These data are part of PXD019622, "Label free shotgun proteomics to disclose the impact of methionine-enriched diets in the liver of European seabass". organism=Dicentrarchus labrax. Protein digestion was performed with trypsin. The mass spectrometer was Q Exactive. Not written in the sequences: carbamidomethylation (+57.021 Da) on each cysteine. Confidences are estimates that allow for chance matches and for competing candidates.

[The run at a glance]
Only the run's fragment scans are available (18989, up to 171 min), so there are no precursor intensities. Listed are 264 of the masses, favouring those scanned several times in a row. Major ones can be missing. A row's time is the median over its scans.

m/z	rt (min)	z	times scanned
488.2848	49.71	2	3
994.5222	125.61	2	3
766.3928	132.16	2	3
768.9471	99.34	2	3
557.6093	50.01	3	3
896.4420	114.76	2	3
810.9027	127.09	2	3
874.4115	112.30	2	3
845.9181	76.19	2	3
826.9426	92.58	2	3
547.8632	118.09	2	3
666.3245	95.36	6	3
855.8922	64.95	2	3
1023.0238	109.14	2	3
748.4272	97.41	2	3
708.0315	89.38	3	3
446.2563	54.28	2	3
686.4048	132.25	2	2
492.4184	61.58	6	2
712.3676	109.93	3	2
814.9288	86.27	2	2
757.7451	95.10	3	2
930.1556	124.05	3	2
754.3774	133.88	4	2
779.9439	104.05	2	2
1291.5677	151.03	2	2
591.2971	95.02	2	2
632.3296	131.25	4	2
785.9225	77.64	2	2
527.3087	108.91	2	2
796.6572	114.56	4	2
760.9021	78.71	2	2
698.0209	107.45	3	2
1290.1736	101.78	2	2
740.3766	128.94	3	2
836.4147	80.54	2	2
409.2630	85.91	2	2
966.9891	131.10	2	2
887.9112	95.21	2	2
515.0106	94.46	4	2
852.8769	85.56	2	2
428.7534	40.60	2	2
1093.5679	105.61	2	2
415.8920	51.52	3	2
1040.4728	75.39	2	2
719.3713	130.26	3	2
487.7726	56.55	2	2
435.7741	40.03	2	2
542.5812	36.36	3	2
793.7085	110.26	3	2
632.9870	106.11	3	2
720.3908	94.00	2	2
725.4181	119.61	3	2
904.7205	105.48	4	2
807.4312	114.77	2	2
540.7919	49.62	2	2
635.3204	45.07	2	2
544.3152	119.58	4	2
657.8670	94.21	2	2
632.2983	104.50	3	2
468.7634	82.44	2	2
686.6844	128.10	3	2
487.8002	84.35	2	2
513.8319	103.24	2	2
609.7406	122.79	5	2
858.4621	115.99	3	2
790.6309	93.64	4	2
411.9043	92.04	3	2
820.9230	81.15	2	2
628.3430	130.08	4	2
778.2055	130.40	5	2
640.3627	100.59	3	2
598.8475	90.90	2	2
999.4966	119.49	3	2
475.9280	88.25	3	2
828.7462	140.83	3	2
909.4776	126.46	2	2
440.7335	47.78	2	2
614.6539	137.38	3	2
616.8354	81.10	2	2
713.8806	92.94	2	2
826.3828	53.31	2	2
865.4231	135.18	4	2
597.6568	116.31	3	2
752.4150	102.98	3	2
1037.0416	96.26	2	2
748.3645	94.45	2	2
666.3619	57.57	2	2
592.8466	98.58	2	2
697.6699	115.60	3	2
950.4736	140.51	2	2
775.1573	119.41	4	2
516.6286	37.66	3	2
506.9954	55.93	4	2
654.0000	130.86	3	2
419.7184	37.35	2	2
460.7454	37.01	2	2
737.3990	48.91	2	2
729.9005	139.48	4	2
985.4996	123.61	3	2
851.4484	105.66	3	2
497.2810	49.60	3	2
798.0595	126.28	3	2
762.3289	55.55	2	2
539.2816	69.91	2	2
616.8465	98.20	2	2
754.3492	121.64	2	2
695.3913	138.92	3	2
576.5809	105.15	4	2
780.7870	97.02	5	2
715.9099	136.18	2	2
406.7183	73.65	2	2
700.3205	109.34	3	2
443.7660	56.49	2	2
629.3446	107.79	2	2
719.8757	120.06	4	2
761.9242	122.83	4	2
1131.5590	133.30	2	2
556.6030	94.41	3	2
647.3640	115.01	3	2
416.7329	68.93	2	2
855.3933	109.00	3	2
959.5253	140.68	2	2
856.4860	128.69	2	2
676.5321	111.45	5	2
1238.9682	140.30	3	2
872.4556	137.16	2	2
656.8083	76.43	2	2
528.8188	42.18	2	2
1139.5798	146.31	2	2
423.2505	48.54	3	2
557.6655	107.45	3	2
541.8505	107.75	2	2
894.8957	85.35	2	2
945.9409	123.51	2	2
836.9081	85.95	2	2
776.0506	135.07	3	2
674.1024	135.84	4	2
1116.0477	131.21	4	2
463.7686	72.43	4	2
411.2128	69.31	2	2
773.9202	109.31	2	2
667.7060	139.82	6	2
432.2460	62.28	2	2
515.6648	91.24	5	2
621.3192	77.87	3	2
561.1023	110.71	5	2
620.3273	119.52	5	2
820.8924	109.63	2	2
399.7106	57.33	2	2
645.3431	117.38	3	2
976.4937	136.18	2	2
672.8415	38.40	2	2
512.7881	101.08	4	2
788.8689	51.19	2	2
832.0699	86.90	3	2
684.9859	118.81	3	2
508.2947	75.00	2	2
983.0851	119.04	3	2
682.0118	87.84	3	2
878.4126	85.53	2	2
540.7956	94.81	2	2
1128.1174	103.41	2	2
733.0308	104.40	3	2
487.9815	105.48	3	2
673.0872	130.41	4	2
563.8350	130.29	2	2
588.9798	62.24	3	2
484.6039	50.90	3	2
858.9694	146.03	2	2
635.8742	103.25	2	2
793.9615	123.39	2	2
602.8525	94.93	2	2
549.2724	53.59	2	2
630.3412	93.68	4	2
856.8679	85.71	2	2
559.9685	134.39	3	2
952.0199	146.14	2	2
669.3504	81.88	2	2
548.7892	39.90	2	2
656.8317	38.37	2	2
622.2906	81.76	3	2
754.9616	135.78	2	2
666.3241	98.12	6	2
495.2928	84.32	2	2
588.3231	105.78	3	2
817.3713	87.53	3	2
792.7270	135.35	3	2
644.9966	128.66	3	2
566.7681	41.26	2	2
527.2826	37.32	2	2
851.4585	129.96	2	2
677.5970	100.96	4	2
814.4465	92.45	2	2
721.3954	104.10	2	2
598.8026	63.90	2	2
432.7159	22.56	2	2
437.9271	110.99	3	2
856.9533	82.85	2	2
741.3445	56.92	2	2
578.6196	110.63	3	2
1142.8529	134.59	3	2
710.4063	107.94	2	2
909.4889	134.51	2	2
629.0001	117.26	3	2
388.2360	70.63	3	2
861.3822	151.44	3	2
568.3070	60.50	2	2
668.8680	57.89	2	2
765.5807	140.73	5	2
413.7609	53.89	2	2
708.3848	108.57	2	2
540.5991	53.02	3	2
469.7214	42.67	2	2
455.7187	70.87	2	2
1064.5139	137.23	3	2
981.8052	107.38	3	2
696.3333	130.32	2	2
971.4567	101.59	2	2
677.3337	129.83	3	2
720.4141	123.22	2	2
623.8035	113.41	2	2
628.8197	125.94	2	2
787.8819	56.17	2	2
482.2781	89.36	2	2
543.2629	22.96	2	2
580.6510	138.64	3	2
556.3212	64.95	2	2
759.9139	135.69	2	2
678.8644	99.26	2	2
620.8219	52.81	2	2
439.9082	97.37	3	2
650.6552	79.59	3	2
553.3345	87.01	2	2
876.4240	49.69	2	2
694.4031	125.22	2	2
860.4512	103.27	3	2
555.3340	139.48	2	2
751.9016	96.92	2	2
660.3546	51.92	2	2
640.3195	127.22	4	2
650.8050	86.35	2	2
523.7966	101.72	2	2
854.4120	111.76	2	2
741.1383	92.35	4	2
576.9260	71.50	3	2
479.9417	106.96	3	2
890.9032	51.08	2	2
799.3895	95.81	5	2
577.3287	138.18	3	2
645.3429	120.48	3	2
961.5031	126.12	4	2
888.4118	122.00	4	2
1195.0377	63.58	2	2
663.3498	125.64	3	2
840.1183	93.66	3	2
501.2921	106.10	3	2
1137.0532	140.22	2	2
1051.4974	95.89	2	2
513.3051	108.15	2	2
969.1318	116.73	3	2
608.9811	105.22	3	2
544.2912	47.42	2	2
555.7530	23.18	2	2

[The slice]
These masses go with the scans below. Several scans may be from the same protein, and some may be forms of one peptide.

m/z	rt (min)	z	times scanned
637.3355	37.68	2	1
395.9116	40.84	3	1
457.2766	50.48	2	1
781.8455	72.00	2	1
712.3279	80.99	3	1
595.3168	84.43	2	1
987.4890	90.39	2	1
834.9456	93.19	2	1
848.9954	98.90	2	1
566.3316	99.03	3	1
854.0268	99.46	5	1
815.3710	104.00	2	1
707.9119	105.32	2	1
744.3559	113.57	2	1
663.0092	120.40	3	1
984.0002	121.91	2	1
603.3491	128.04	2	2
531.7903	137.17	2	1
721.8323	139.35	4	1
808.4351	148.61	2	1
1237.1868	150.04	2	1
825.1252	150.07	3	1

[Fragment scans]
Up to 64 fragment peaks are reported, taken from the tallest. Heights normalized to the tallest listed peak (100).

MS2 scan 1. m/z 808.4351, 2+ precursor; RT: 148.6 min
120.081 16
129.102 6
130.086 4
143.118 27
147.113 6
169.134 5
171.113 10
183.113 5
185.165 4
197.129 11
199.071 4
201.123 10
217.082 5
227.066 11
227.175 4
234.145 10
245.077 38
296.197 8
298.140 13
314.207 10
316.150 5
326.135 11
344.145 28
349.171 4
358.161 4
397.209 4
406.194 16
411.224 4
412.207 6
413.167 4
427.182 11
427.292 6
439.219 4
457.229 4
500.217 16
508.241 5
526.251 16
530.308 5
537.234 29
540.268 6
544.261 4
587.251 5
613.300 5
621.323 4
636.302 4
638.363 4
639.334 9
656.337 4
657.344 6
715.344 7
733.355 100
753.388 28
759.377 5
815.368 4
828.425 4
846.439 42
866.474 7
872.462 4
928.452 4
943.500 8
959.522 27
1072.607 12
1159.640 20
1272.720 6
What each peak is:
mz,ion
147.11,y1 +K
234.15,y2 +S
349.17,y3 +D
406.19,y4 +G
537.23,y5 +M
636.30,y6 +V
733.36,y7 +P
846.44,y8 +L
959.52,y9 +L
1072.61,y10 +L
1159.64,y11 +S
1272.72,y12 +L
245.08,b2 +ED
344.15,b3 +V
457.23,b4 +L
544.26,b5 +S
657.34,b6 +L
129.10,y1-H2O
130.09,y1-NH3
715.34,y7-H2O
828.43,y8-H2O
227.07,b2-H2O
326.14,b3-H2O
439.22,b4-H2O
526.25,b5-H2O
639.33,b6-H2O
217.08,a2
316.15,a3
169.13,int(PV-CO)
183.11,int(LS-H2O)
197.13,int(PV)
201.12,int(LS)
227.18,int(LL)
296.20,int(LSL-H2O)
314.21,int(LSL)
427.29,int(LSLL)
500.22,int(PVMGD)
587.25,int(PVMGDS)
Peptide: EDVLSLLLPVMGDSK (confident)
From: 26S proteasome non-ATPase regulatory subunit 2 (A0A8C4GVS0)

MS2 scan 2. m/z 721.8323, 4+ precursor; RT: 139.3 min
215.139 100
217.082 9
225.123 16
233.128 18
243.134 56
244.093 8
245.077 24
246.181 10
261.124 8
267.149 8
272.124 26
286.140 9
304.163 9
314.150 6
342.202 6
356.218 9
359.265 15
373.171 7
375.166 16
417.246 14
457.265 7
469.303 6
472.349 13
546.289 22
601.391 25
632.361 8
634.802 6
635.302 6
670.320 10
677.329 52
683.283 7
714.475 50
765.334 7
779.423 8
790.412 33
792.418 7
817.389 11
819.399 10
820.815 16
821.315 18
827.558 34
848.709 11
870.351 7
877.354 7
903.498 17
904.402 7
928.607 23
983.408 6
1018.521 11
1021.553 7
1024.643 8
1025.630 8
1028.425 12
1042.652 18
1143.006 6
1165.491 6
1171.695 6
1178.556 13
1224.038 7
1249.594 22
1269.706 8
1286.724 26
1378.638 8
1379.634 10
What each peak is:
mz,ion
304.16,y2 +ER
417.25,y3 +I
546.29,y4 +E
677.33,y5 +M
790.41,y6 +L
903.50,y7 +L
1018.52,y8 +D
1178.56,y9 +C
1249.59,y10 +A
1378.64,y11 +E
243.13,b2 +EI
342.20,b3 +V
225.12,b2-H2O
215.14,a2
375.17,int(PYN)
1379.63,y11 M+1
Peptide: EIVPYNMAHNAEHEACDLLMEIER (confident)
From: 26S proteasome non-ATPase regulatory subunit 2 (A0A8C4GVS0)
Apparently also in the isolation window: GVDENTIIEILVK (2+, m/z 721.91): y2 246.18, b3 272.12, y3 359.27, y4 472.35, y5 601.39, y6 714.48, y7 827.56, y8 928.61, y9 1042.65, y10 1171.70, y11 1286.72

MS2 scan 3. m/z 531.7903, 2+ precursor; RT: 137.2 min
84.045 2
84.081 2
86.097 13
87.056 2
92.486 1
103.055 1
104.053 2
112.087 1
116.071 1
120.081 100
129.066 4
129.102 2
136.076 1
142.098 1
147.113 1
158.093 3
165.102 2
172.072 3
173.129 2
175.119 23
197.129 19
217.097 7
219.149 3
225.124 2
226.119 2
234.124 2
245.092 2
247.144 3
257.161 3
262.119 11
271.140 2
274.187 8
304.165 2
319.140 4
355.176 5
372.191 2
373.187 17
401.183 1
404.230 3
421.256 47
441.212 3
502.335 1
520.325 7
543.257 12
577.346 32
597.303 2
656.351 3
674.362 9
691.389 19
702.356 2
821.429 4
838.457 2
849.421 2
What each peak is:
mz,ion
175.12,y1 +R
274.19,y2 +V
421.26,y3 +F
520.33,y4 +V
577.35,y5 +G
691.39,y6 +N
838.46,y7 +F
225.12,b2 +(-17.03)-QI
372.19,b3 +F
543.26,b5 +NG
158.09,y1-NH3
257.16,y2-NH3
404.23,y3-NH3
674.36,y6-NH3
821.43,y7-NH3
84.05,a1
197.13,a2
172.07,int(NG)
219.15,int(VF-CO)
234.12,int(FN-CO)
247.14,int(VF)
262.12,int(FN)
271.14,int(NGV)
304.17,int(GVF)
319.14,int(FNG)
86.10,imm L/I
87.06,imm N
112.09,imm R-NH3
120.08,imm F
Peptide: (-17.03)-QIFNGVFVR (confident)
From: Large ribosomal subunit protein uL30 (RL7, E6ZIM6)

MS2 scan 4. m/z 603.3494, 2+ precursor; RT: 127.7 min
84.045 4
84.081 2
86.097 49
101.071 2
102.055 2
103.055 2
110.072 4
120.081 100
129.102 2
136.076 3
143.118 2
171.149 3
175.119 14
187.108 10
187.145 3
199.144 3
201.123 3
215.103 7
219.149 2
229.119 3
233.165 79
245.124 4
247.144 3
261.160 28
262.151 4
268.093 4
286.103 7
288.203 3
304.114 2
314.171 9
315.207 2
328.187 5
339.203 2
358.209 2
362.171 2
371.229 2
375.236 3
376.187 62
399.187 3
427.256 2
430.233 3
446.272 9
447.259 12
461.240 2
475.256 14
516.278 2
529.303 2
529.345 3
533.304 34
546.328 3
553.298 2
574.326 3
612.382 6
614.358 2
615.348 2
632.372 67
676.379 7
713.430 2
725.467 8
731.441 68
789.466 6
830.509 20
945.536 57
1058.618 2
What each peak is:
mz,ion
175.12,y1 +R
262.15,y2 +S
375.24,y3 +L
446.27,y4 +A
533.30,y5 +S
632.37,y6 +V
731.44,y7 +V
830.51,y8 +V
945.54,y9 +D
1058.62,y10 +L
261.16,b2 +FL
376.19,b3 +D
475.26,b4 +V
574.33,b5 +V
245.12,y2-NH3
358.21,y3-NH3
516.28,y5-NH3
614.36,y6-H2O
615.35,y6-NH3
713.43,y7-H2O
233.17,a2
447.26,a4
546.33,a5
171.15,int(VV-CO)
187.11,int(VS)
199.14,int(VV)
201.12,int(LS)
215.10,int(DV)
229.12,int(LD)
314.17,int(DVV)
328.19,int(LDV)
371.23,int(VSAL)
427.26,int(LDVV)
86.10,imm L/I
120.08,imm F
Peptide: FLDVVVSALSR (confident)
From: Ba1 globin, like (hbba1, A0A8C4DPK7)

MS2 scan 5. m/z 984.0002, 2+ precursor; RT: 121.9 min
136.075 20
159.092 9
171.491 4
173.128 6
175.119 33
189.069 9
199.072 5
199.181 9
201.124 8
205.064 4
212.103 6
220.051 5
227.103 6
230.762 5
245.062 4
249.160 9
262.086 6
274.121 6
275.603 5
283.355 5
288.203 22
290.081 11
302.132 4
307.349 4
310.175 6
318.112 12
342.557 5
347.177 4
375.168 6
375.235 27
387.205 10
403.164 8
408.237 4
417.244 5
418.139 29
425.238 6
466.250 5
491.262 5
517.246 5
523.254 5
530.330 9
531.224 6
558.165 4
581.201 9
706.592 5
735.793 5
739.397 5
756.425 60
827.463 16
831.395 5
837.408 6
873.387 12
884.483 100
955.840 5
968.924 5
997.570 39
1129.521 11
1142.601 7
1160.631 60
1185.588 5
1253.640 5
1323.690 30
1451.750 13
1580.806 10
What each peak is:
mz,ion
175.12,y1 +R
288.20,y2 +L
417.24,y3 +E
530.33,y4 +L
756.43,y6 +PE
827.46,y7 +A
884.48,y8 +G
997.57,y9 +L
1160.63,y10 +Y
1323.69,y11 +Y
1451.75,y12 +Q
1580.81,y13 +E
387.21,b3 +LLC
739.40,y6-NH3
199.18,a2
227.10,int(PE)
262.09,int(CE-CO)
274.12,int(LC)
290.08,int(CE)
403.16,int(LCE)
418.14,int(CEQ)
531.22,int(LCEQ)
581.20,int(CEQY)
136.08,imm Y
Peptide: LLCEQYYLGAPELELR (confident)
From: Protein-serine/threonine kinase (LOC127361023, A0A8C4DTR1)

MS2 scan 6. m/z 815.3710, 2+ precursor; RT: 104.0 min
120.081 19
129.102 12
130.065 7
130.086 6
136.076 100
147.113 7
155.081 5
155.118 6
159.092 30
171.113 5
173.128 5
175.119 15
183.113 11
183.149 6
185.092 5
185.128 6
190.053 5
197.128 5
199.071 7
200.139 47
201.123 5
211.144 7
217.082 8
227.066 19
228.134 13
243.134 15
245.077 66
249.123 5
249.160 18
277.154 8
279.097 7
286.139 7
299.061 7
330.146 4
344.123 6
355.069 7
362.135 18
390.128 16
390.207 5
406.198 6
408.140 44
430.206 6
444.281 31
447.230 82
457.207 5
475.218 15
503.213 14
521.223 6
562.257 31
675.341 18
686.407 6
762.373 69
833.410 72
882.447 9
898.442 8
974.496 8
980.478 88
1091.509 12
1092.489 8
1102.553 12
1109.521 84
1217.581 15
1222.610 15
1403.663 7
What each peak is:
mz,ion
175.12,y1 +R
390.21,y3 +TN
447.23,y4 +G
562.26,y5 +D
675.34,y6 +L
762.37,y7 +S
833.41,y8 +A
980.48,y9 +F
1109.52,y10 +E
1222.61,y11 +I
245.08,b2 +ED
408.14,b3 +Y
521.22,b4 +I
430.21,y4-NH3
1091.51,y10-H2O
1092.49,y10-NH3
227.07,b2-H2O
390.13,b3-H2O
503.21,b4-H2O
217.08,a2
173.13,int(SL-CO)
183.11,int(SL-H2O)
201.12,int(SL)
243.13,int(IE)
249.16,int(YI-CO)
277.15,int(YI)
279.10,int(DY)
286.14,int(LDG)
406.20,int(YIE)
120.08,imm F
136.08,imm Y
Peptide: EDYIEFASLDGTNR (confident)
From: Low density lipoprotein receptor-related protein 1Ab (LOC127376798, A0A8C4EJQ8)

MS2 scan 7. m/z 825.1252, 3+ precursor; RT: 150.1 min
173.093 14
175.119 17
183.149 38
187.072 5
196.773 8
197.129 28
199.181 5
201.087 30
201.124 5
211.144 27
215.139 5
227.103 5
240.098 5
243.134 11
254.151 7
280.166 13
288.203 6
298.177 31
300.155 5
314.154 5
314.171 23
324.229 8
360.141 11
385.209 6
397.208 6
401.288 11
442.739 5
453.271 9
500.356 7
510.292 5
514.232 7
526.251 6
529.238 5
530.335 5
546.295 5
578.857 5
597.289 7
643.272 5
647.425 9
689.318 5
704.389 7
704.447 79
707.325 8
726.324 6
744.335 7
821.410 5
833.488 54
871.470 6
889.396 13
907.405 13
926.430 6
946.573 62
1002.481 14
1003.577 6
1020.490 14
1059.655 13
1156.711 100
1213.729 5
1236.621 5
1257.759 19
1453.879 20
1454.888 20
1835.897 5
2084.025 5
What each peak is:
mz,ion
175.12,y1 +R
288.20,y2 +L
401.29,y3 +I
500.36,y4 +V
647.43,y5 +F
704.45,y6 +G
833.49,y7 +E
946.57,y8 +L
1059.66,y9 +I
530.34,y9^2+
1156.71,y10 +P
578.86,y10^2+
1257.76,y11 +T
1453.88,y13 +PV
201.09,b2 +AE
314.17,b3 +L
385.21,b4 +A
744.34,b7 +TEE
907.41,b8 +Y
1020.49,b9 +L
597.29,b6-H2O
889.40,b8-H2O
1002.48,b9-H2O
173.09,a2
183.15,int(LP-CO)
187.07,int(EG)
197.13,int(PV)
201.12,int(VT)
211.14,int(LP)
215.14,int(EL-CO)
243.13,int(EL)
280.17,int(PVT-H2O)
298.18,int(PVT)
300.16,int(LEG)
324.23,int(PIL)
360.14,int(TEE)
453.27,int(PILE)
510.29,int(PILEG)
1454.89,y13 M+1
Peptide: AELATEEYLPVTPILEGFVILR (confident)
From: 26S proteasome non-ATPase regulatory subunit 2 (A0A8C4GVS0)

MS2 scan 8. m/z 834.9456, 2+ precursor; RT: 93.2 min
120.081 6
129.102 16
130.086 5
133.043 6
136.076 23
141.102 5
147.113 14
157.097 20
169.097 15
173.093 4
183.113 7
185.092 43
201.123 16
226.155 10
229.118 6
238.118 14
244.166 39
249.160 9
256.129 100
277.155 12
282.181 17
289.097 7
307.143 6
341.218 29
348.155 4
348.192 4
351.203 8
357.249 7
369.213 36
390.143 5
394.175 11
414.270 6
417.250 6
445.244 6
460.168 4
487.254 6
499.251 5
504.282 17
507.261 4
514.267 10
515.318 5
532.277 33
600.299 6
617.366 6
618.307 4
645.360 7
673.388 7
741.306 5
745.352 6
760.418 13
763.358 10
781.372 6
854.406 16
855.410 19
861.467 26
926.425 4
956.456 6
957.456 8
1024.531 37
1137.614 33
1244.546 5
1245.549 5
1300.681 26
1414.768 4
What each peak is:
mz,ion
147.11,y1 +K
244.17,y2 +P
357.25,y3 +L
414.27,y4 +G
515.32,y5 +T
673.39,y7 +GT
760.42,y8 +S
861.47,y9 +T
1024.53,y10 +Y
1137.61,y11 +I
1300.68,y12 +Y
185.09,b2 +SP
256.13,b3 +A
369.21,b4 +L
532.28,b5 +Y
645.36,b6 +I
129.10,y1-H2O
130.09,y1-NH3
226.16,y2-H2O
238.12,b3-H2O
351.20,b4-H2O
514.27,b5-H2O
157.10,a2
341.22,a4
504.28,a5
617.37,a6
141.10,int(PA-CO)
169.10,int(PA)
249.16,int(LY-CO)
277.16,int(LY)
282.18,int(PAL)
348.19,int(ALY)
445.24,int(PALY)
136.08,imm Y
Peptide: SPALYIYTSGTTGLPK (confident)
From: long-chain-fatty-acid--CoA ligase (LOC127352089, A0A8C4ID73)

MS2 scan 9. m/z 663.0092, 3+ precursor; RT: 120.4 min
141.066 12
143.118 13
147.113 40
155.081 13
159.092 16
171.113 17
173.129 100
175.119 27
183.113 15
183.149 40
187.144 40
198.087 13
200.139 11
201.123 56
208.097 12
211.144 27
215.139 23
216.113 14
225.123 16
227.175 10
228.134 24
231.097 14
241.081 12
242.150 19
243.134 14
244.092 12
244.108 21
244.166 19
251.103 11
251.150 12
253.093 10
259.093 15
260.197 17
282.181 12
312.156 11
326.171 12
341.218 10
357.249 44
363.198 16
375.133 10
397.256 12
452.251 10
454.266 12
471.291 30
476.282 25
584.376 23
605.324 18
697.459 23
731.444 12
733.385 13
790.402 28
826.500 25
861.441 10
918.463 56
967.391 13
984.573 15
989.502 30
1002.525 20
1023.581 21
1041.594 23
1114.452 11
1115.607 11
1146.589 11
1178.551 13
What each peak is:
mz,ion
147.11,y1 +K
260.20,y2 +L
357.25,y3 +P
471.29,y4 +N
584.38,y5 +L
697.46,y6 +I
826.50,y7 +E
984.57,y9 +GT
1041.59,y10 +G
201.12,b2 +TV
454.27,y4-NH3
1023.58,y10-H2O
183.11,b2-H2O
312.16,b3-H2O
173.13,a2
228.13,int(LGG)
244.09,int(GAD)
341.22,int(ILN)
375.13,int(MGAD)
Peptide: TVEEMGADLGGTEILNPLK (confident)
From: von Willebrand factor A domain-containing protein 5A (A0A8P4GGA4)

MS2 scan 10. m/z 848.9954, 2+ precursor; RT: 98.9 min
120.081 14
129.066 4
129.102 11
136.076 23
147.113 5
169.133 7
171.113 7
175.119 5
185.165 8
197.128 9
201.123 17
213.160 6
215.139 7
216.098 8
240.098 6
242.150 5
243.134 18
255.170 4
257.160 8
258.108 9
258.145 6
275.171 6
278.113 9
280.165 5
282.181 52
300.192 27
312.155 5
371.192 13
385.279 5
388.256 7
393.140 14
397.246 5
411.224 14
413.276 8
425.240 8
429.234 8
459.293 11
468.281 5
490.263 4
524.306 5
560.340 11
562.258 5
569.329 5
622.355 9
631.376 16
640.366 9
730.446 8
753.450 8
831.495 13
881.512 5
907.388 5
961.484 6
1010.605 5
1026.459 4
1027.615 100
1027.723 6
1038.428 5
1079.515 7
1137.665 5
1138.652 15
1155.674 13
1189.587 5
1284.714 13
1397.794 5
What each peak is:
mz,ion
147.11,y1 +K
275.17,y2 +Q
388.26,y3 +I
459.29,y4 +A
560.34,y5 +T
631.38,y6 +A
730.45,y7 +V
831.50,y8 +T
1027.62,y10 +PV
1155.67,y11 +Q
1284.71,y12 +E
1397.79,y13 +L
201.12,b2 +LS
300.19,b3 +V
413.28,b4 +L
129.10,y1-H2O
257.16,y2-H2O
258.15,y2-NH3
1138.65,y11-NH3
569.33,y11-H2O^2+
282.18,b3-H2O
524.31,b5-H2O
385.28,a4
169.13,int(PV-CO)
171.11,int(VA)
185.17,int(VL-CO)
197.13,int(PV)
213.16,int(VL)
215.14,int(LE-CO)
240.10,int(EQ-H2O)
242.15,int(IQ)
243.13,int(LE)
258.11,int(EQ)
371.19,int(LEQ)
397.25,int(PVTV)
429.23,int(SVLE)
468.28,int(PVTVA)
Peptide: LSVLEQPVTVATAIQK (confident)
From: NIF3-like protein 1 (nif3l1, A0A8C4DXX1)

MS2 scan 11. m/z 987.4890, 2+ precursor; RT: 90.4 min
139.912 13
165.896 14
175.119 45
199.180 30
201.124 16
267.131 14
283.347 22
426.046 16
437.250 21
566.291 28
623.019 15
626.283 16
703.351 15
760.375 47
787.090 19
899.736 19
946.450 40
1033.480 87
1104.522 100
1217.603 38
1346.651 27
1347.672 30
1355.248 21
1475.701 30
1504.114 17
What each peak is:
mz,ion
175.12,y1 +R
437.25,y3 +YV
566.29,y4 +E
703.35,y5 +H
760.38,y6 +G
946.45,y7 +W
1033.48,y8 +S
1104.52,y9 +A
1217.60,y10 +L
1346.65,y11 +E
1475.70,y12 +E
199.18,a2
Peptide: LLGSQEELASWGHEYVR (confident)
From: 26S proteasome non-ATPase regulatory subunit 2 (A0A8C4GVS0)

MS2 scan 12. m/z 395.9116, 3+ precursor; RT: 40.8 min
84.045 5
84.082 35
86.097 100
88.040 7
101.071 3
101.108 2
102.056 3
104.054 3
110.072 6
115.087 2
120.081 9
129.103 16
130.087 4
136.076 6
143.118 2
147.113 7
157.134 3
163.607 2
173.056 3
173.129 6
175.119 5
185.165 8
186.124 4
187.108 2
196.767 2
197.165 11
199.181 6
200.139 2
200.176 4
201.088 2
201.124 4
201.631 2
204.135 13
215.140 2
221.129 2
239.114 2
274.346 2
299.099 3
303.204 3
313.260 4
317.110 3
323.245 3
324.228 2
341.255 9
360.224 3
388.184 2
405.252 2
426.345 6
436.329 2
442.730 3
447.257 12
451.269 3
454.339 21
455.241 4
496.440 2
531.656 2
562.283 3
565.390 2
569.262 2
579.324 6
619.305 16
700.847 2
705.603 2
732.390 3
What each peak is:
mz,ion
147.11,y1 +K
204.14,y2 +G
303.20,y3 +V
360.22,y4 +G
447.26,y5 +S
562.28,y6 +D
619.31,y7 +G
732.39,y8 +L
341.26,b3 +KVI
454.34,b4 +I
129.10,y1-H2O
130.09,y1-NH3
186.12,y2-H2O
187.11,y2-NH3
323.25,b3-H2O
324.23,b3-NH3
436.33,b4-H2O
101.11,a1
200.18,a2
313.26,a3
426.35,a4
173.06,int(GD)
317.11,int(GDSG)
84.08,imm K-NH3
86.10,imm L/I
88.04,imm D
Peptide: KVIILGDSGVGK (confident)
From: Ras-related protein Rab-7a (LOC127372499, A0A8P4K8N3)

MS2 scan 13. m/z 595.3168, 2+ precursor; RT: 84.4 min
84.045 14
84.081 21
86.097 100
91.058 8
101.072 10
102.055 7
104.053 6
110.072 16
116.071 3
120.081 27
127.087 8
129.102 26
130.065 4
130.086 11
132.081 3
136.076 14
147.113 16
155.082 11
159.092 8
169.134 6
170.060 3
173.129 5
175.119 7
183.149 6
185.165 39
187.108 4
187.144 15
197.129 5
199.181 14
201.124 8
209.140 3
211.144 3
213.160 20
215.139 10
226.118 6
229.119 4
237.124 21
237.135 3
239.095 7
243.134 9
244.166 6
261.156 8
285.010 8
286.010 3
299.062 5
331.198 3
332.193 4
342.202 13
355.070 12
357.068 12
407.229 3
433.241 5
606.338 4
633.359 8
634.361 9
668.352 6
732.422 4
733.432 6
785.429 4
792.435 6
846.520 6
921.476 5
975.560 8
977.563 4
What each peak is: no assignments
Peptide: unknown

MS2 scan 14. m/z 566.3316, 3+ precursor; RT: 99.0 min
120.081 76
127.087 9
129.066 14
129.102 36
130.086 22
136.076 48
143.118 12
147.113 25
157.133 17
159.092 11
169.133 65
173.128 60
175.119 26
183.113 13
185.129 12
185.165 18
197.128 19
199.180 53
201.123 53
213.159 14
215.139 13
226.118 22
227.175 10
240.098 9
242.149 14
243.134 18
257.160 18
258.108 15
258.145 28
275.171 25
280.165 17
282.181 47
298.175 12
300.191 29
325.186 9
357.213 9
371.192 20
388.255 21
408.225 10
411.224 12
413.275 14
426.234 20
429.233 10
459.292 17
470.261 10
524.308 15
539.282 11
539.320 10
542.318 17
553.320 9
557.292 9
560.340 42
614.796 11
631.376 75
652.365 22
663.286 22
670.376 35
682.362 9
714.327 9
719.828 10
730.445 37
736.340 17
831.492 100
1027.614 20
The same neutral mass as scan 10, in a different charge state and at about the same time. Recurring here: that scan's y2, y3, y4, y5, y6, y7, y8 and y10.
What each peak is:
mz,ion
147.11,y1 +K
275.17,y2 +Q
388.26,y3 +I
459.29,y4 +A
560.34,y5 +T
631.38,y6 +A
730.45,y7 +V
831.49,y8 +T
1027.61,y10 +PV
201.12,b2 +LS
300.19,b3 +V
413.28,b4 +L
542.32,b5 +E
670.38,b6 +Q
129.10,y1-H2O
130.09,y1-NH3
257.16,y2-H2O
258.15,y2-NH3
357.21,y7-NH3^2+
183.11,b2-H2O
282.18,b3-H2O
524.31,b5-H2O
652.37,b6-H2O
173.13,a2
157.13,int(AI-CO)
169.13,int(PV-CO)
185.13,int(AI)
185.17,int(VL-CO)
197.13,int(PV)
213.16,int(VL)
215.14,int(LE-CO)
226.12,int(QP)
240.10,int(EQ-H2O)
242.15,int(IQ)
243.13,int(LE)
258.11,int(EQ)
280.17,int(PVT-H2O)
298.18,int(PVT)
325.19,int(QPV)
371.19,int(LEQ)
426.23,int(QPVT)
429.23,int(SVLE)
470.26,int(VLEQ)
Peptide: LSVLEQPVTVATAIQK (confident)
From: NIF3-like protein 1 (nif3l1, A0A8C4DXX1)

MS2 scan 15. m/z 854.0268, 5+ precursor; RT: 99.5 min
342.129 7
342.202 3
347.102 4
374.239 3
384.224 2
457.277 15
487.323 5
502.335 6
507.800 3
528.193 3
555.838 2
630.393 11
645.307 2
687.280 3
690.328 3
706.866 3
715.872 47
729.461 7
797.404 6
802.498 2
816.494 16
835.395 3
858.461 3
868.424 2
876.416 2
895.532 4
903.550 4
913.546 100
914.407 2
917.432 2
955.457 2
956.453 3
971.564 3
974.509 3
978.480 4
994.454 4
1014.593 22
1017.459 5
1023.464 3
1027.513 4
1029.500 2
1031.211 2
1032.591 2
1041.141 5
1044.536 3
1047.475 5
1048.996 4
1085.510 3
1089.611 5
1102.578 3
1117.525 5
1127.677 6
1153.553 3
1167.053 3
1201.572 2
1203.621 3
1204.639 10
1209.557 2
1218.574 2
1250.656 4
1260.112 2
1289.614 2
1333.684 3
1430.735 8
What each peak is:
mz,ion
502.34,y4
630.39,y5 +Q
729.46,y6 +V
816.49,y7 +S
913.55,y8 +P
457.28,y8^2+
1014.59,y9 +T
507.80,y9^2+
1127.68,y10 +L
347.10,b3 +ACD
876.42,b16^2+
994.45,b28^3+
1023.46,b29^3+ +S
895.53,y8-H2O
687.28,b7-H2O
Peptide: ACDSGTILQHSVNRPDSSGIHVSVTCSDSALTPSVQTLLR (probable)
From: NIF3-like protein 1 (nif3l1, A0A8C4DXX1)

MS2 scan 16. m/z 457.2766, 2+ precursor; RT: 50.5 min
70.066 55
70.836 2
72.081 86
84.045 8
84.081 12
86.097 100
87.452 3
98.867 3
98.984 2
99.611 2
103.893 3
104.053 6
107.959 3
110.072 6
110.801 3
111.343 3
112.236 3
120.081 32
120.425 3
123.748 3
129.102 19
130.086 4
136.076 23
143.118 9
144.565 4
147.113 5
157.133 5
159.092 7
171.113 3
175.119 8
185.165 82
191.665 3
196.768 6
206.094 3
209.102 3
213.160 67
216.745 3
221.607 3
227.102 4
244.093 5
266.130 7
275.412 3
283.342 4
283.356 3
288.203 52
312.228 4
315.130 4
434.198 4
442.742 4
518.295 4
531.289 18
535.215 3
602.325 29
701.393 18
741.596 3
What each peak is:
mz,ion
175.12,y1 +R
288.20,y2 +L
531.29,y5 +GAD
602.33,y6 +A
701.39,y7 +V
213.16,b2 +VL
312.23,b3 +V
185.17,a2
143.12,int(VA-CO)
171.11,int(VA)
244.09,int(GAD)
315.13,int(AGAD)
72.08,imm V
86.10,imm L/I
Peptide: VLVAGADLR (confident)
From: long-chain-fatty-acid--CoA ligase (LOC127352089, A0A8C4ID73)

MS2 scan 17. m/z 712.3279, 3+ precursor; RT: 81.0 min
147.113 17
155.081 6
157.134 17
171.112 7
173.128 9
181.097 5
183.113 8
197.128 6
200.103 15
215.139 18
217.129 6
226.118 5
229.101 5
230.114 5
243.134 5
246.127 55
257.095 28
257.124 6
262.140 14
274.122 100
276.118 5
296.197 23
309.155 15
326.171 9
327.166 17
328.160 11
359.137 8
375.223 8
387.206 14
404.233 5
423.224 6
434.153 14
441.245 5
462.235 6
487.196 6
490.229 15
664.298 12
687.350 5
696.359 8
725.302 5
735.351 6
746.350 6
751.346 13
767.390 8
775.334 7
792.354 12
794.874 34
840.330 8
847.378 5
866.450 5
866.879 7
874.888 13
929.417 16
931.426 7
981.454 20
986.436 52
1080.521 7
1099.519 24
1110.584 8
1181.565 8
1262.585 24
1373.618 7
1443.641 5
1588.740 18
What each peak is:
mz,ion
147.11,y1 +K
262.14,y2 +D
375.22,y3 +L
664.30,y5 +CE
792.35,y6 +Q
929.42,y7 +H
986.44,y8 +G
1099.52,y9 +I
1262.59,y10 +Y
746.35,y12^2+ +TQ
1588.74,y13 +P
794.87,y13^2+
874.89,y14^2+ +C
931.43,y15^2+ +L
274.12,b2 +LC
387.21,b3 +L
775.33,y6-NH3
1373.62,y11-NH3
246.13,a2
171.11,int(IG)
215.14,int(EL-CO)
230.11,int(TQ)
243.13,int(EL)
309.16,int(PTQ-H2O)
327.17,int(PTQ)
359.14,int(CPT)
434.15,int(CLC)
462.24,int(QYIG)
487.20,int(CPTQ)
490.23,int(PTQY)
Peptide: LCLCPTQYIGHQCELDK (confident)
From: Low density lipoprotein receptor-related protein 1Ab (LOC127376798, A0A8C4EJQ8)

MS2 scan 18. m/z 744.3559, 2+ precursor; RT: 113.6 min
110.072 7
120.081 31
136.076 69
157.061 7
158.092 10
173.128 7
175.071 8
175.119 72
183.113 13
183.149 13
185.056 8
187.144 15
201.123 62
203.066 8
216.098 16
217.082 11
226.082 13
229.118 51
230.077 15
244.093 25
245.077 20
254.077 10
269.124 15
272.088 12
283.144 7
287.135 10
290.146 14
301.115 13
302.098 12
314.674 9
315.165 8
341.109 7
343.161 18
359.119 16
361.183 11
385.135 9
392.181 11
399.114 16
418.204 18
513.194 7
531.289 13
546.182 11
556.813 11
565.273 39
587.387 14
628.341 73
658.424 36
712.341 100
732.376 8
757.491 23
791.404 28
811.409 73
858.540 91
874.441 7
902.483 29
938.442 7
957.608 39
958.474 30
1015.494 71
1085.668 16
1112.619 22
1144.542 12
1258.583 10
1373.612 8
What each peak is:
mz,ion
175.12,y1 +R
290.15,y2 +D
418.20,y3 +Q
565.27,y4 +F
712.34,y5 +F
811.41,y6 +V
958.47,y7 +F
1015.49,y8 +G
1144.54,y9 +E
1258.58,y10 +N
1373.61,y11 +D
229.12,b2 +ID
343.16,b3 +N
158.09,y1-NH3
201.12,a2
315.17,a3
216.10,int(NE-CO)
226.08,int(NE-H2O)
230.08,int(DN)
244.09,int(NE)
301.12,int(NEG)
341.11,int(DNE-H2O)
359.12,int(DNE)
120.08,imm F
Peptide: IDNEGFVFFQDR with an M+1 precursor (confident)
From: long-chain-fatty-acid--CoA ligase (LOC127352089, A0A8C4ID73)

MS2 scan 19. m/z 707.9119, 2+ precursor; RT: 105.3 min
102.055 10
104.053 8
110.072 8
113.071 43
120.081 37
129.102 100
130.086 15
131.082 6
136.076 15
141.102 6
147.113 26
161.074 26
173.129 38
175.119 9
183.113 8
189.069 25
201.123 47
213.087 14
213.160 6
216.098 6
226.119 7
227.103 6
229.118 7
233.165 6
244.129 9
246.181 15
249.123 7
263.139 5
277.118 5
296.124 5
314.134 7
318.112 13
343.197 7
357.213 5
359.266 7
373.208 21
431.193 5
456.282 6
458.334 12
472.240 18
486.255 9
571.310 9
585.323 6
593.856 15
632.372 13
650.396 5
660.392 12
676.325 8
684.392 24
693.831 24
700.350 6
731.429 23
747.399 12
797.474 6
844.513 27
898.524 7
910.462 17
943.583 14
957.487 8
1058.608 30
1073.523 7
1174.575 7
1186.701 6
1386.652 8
What each peak is:
mz,ion
147.11,y1 +K
246.18,y2 +V
359.27,y3 +L
458.33,y4 +V
660.39,y6 +SD
731.43,y7 +A
844.51,y8 +L
943.58,y9 +V
1058.61,y10 +D
1186.70,y11 +K
593.86,y11^2+
650.40,y12^2+ +I
229.12,b2 +DI
357.21,b3 +K
472.24,b4 +D
571.31,b5 +V
684.39,b6 +L
957.49,b9 +ASD
585.32,b11^2+ +VL
129.10,y1-H2O
130.09,y1-NH3
201.12,a2
343.20,int(KDV)
456.28,int(IKDV)
Peptide: DIKDVLASDVLVK (confident)
From: NAD(P) transhydrogenase, mitochondrial (nnt, A0A8P4GE10)

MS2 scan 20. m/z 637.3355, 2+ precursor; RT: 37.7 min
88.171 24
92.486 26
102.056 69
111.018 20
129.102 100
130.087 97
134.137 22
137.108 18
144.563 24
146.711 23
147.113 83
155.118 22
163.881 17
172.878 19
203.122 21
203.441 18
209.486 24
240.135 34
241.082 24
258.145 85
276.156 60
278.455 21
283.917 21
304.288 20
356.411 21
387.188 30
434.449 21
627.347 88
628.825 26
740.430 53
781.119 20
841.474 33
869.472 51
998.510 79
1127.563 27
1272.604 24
What each peak is:
mz,ion
147.11,y1 +K
276.16,y2 +E
627.35,b5
740.43,b6 +L
869.47,b7 +E
998.51,b8 +E
1127.56,b9 +E
129.10,y1-H2O
130.09,y1-NH3
258.15,y2-H2O
387.19,y3-H2O
841.47,a7
628.83,precursor-NH3^2+
102.06,imm E
Peptide: RVELELEEEK (confident)
From: Cingulin (LOC127366716, A0A8C4F1Y5)

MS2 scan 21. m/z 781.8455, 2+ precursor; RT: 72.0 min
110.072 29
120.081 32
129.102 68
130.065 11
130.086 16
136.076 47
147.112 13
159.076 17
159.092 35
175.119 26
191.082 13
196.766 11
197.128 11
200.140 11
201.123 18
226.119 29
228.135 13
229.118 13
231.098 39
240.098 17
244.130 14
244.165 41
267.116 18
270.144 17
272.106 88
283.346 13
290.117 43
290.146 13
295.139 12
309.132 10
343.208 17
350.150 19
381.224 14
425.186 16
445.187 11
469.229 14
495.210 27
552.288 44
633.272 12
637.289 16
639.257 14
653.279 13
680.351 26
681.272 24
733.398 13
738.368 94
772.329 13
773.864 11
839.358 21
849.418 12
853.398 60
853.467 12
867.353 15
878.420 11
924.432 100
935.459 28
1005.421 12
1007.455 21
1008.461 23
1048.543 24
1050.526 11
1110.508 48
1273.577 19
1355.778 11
What each peak is:
mz,ion
147.11,y1 +K
244.17,y2 +P
381.22,y3 +H
552.29,y5 +GN
738.37,y6 +W
853.40,y7 +D
924.43,y8 +A
1110.51,y9 +W
1273.58,y10 +Y
637.29,y10^2+
159.08,b2 +GT
290.12,b3 +M
639.26,b5 +YW
129.10,y1-H2O
130.09,y1-NH3
272.11,b3-H2O
309.13,int(GNH)
350.15,int(YW)
495.21,int(WGNH)
110.07,imm H
136.08,imm Y
159.09,imm W
Peptide: GTMYWADWGNHPK (confident)
From: Low density lipoprotein receptor-related protein 1Ab (LOC127376798, A0A8C4EJQ8)

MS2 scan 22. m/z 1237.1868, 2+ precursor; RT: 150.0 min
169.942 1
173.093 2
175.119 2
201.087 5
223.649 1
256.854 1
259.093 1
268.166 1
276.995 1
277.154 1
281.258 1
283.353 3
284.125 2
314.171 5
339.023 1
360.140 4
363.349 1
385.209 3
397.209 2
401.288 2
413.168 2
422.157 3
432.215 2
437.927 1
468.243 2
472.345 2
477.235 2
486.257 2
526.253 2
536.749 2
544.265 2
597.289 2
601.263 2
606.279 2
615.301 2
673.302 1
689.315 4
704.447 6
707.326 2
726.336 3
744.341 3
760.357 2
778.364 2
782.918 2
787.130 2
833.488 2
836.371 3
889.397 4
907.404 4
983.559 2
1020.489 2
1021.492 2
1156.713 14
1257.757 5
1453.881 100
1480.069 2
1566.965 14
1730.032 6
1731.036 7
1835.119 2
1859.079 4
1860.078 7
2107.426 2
The same neutral mass as scan 7, at another charge and at about the same time. Shared peaks include that scan's b9, y1, y3, y6, y7, y10, y11 and y13.
What each peak is:
mz,ion
175.12,y1 +R
401.29,y3 +IL
704.45,y6 +GFV
833.49,y7 +E
1156.71,y10 +PIL
1257.76,y11 +T
1453.88,y13 +PV
1566.97,y14 +L
1730.03,y15 +Y
1859.08,y16 +E
201.09,b2 +AE
314.17,b3 +L
385.21,b4 +A
486.26,b5 +T
615.30,b6 +E
744.34,b7 +E
907.40,b8 +Y
1020.49,b9 +L
468.24,b5-H2O
597.29,b6-H2O
726.34,b7-H2O
889.40,b8-H2O
173.09,a2
259.09,int(EE)
277.15,int(YL)
360.14,int(TEE)
422.16,int(EEY)
1731.04,y15 M+1
1860.08,y16 M+1
Peptide: AELATEEYLPVTPILEGFVILR (confident)
From: 26S proteasome non-ATPase regulatory subunit 2 (A0A8C4GVS0)

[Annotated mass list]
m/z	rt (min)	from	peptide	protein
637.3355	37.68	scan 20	RVELELEEEK	Cingulin (A0A8C4F1Y5)
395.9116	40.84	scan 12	KVIILGDSGVGK	Ras-related protein Rab-7a (A0A8P4K8N3)
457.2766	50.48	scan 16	VLVAGADLR	long-chain-fatty-acid--CoA ligase (A0A8C4ID73)
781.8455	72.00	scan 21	GTMYWADWGNHPK	Low density lipoprotein receptor-related protein 1Ab (A0A8C4EJQ8)
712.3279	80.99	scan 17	LCLCPTQYIGHQCELDK	Low density lipoprotein receptor-related protein 1Ab (A0A8C4EJQ8)
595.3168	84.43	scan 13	unassigned	-
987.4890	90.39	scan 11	LLGSQEELASWGHEYVR	26S proteasome non-ATPase regulatory subunit 2 (A0A8C4GVS0)
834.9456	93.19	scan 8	SPALYIYTSGTTGLPK	long-chain-fatty-acid--CoA ligase (A0A8C4ID73)
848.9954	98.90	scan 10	LSVLEQPVTVATAIQK	nif3l1
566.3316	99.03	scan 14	LSVLEQPVTVATAIQK	nif3l1
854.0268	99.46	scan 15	ACDSGTILQHSVNRPDSSGIHVSVTCSDSALTPSVQTLLR	nif3l1
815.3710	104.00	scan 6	EDYIEFASLDGTNR	Low density lipoprotein receptor-related protein 1Ab (A0A8C4EJQ8)
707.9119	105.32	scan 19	DIKDVLASDVLVK	nnt
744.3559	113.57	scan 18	IDNEGFVFFQDR with an M+1 precursor	long-chain-fatty-acid--CoA ligase (A0A8C4ID73)
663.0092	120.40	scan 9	TVEEMGADLGGTEILNPLK	von Willebrand factor A domain-containing protein 5A (A0A8P4GGA4)
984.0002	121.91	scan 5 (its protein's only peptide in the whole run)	LLCEQYYLGAPELELR	Protein-serine/threonine kinase (A0A8C4DTR1) (rests on one peptide)
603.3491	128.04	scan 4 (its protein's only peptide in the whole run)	FLDVVVSALSR	hbba1 (rests on one peptide)
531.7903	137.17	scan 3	(-17.03)-QIFNGVFVR	RL7
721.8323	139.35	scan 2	EIVPYNMAHNAEHEACDLLMEIER	26S proteasome non-ATPase regulatory subunit 2 (A0A8C4GVS0)
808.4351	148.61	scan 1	EDVLSLLLPVMGDSK	26S proteasome non-ATPase regulatory subunit 2 (A0A8C4GVS0)
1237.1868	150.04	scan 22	AELATEEYLPVTPILEGFVILR	26S proteasome non-ATPase regulatory subunit 2 (A0A8C4GVS0)
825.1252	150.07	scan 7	AELATEEYLPVTPILEGFVILR	26S proteasome non-ATPase regulatory subunit 2 (A0A8C4GVS0)

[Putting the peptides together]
- Scans 1, 2, 7, 11 and 22: 4 peptides of 26S proteasome non-ATPase regulatory subunit 2 (A0A8C4GVS0). These scans cover residues 127-143, 173-196, 478-492 and 865-886 of its 893 residues.
- Scans 6, 17 and 21: 3 peptides of Low density lipoprotein receptor-related protein 1Ab (LOC127376798, A0A8C4EJQ8). These scans cover residues 3210-3223, 4019-4031 and 4334-4350 of its 4566 residues.
- Scans 8, 16 and 18: 3 peptides of long-chain-fatty-acid--CoA ligase (LOC127352089, A0A8C4ID73). These scans cover residues 155-163, 219-234 and 470-481 of its 620 residues.
- Scans 10, 14 and 15: 2 peptides of NIF3-like protein 1 (nif3l1, A0A8C4DXX1). These scans cover residues 244-283 and 309-324 of its 433 residues.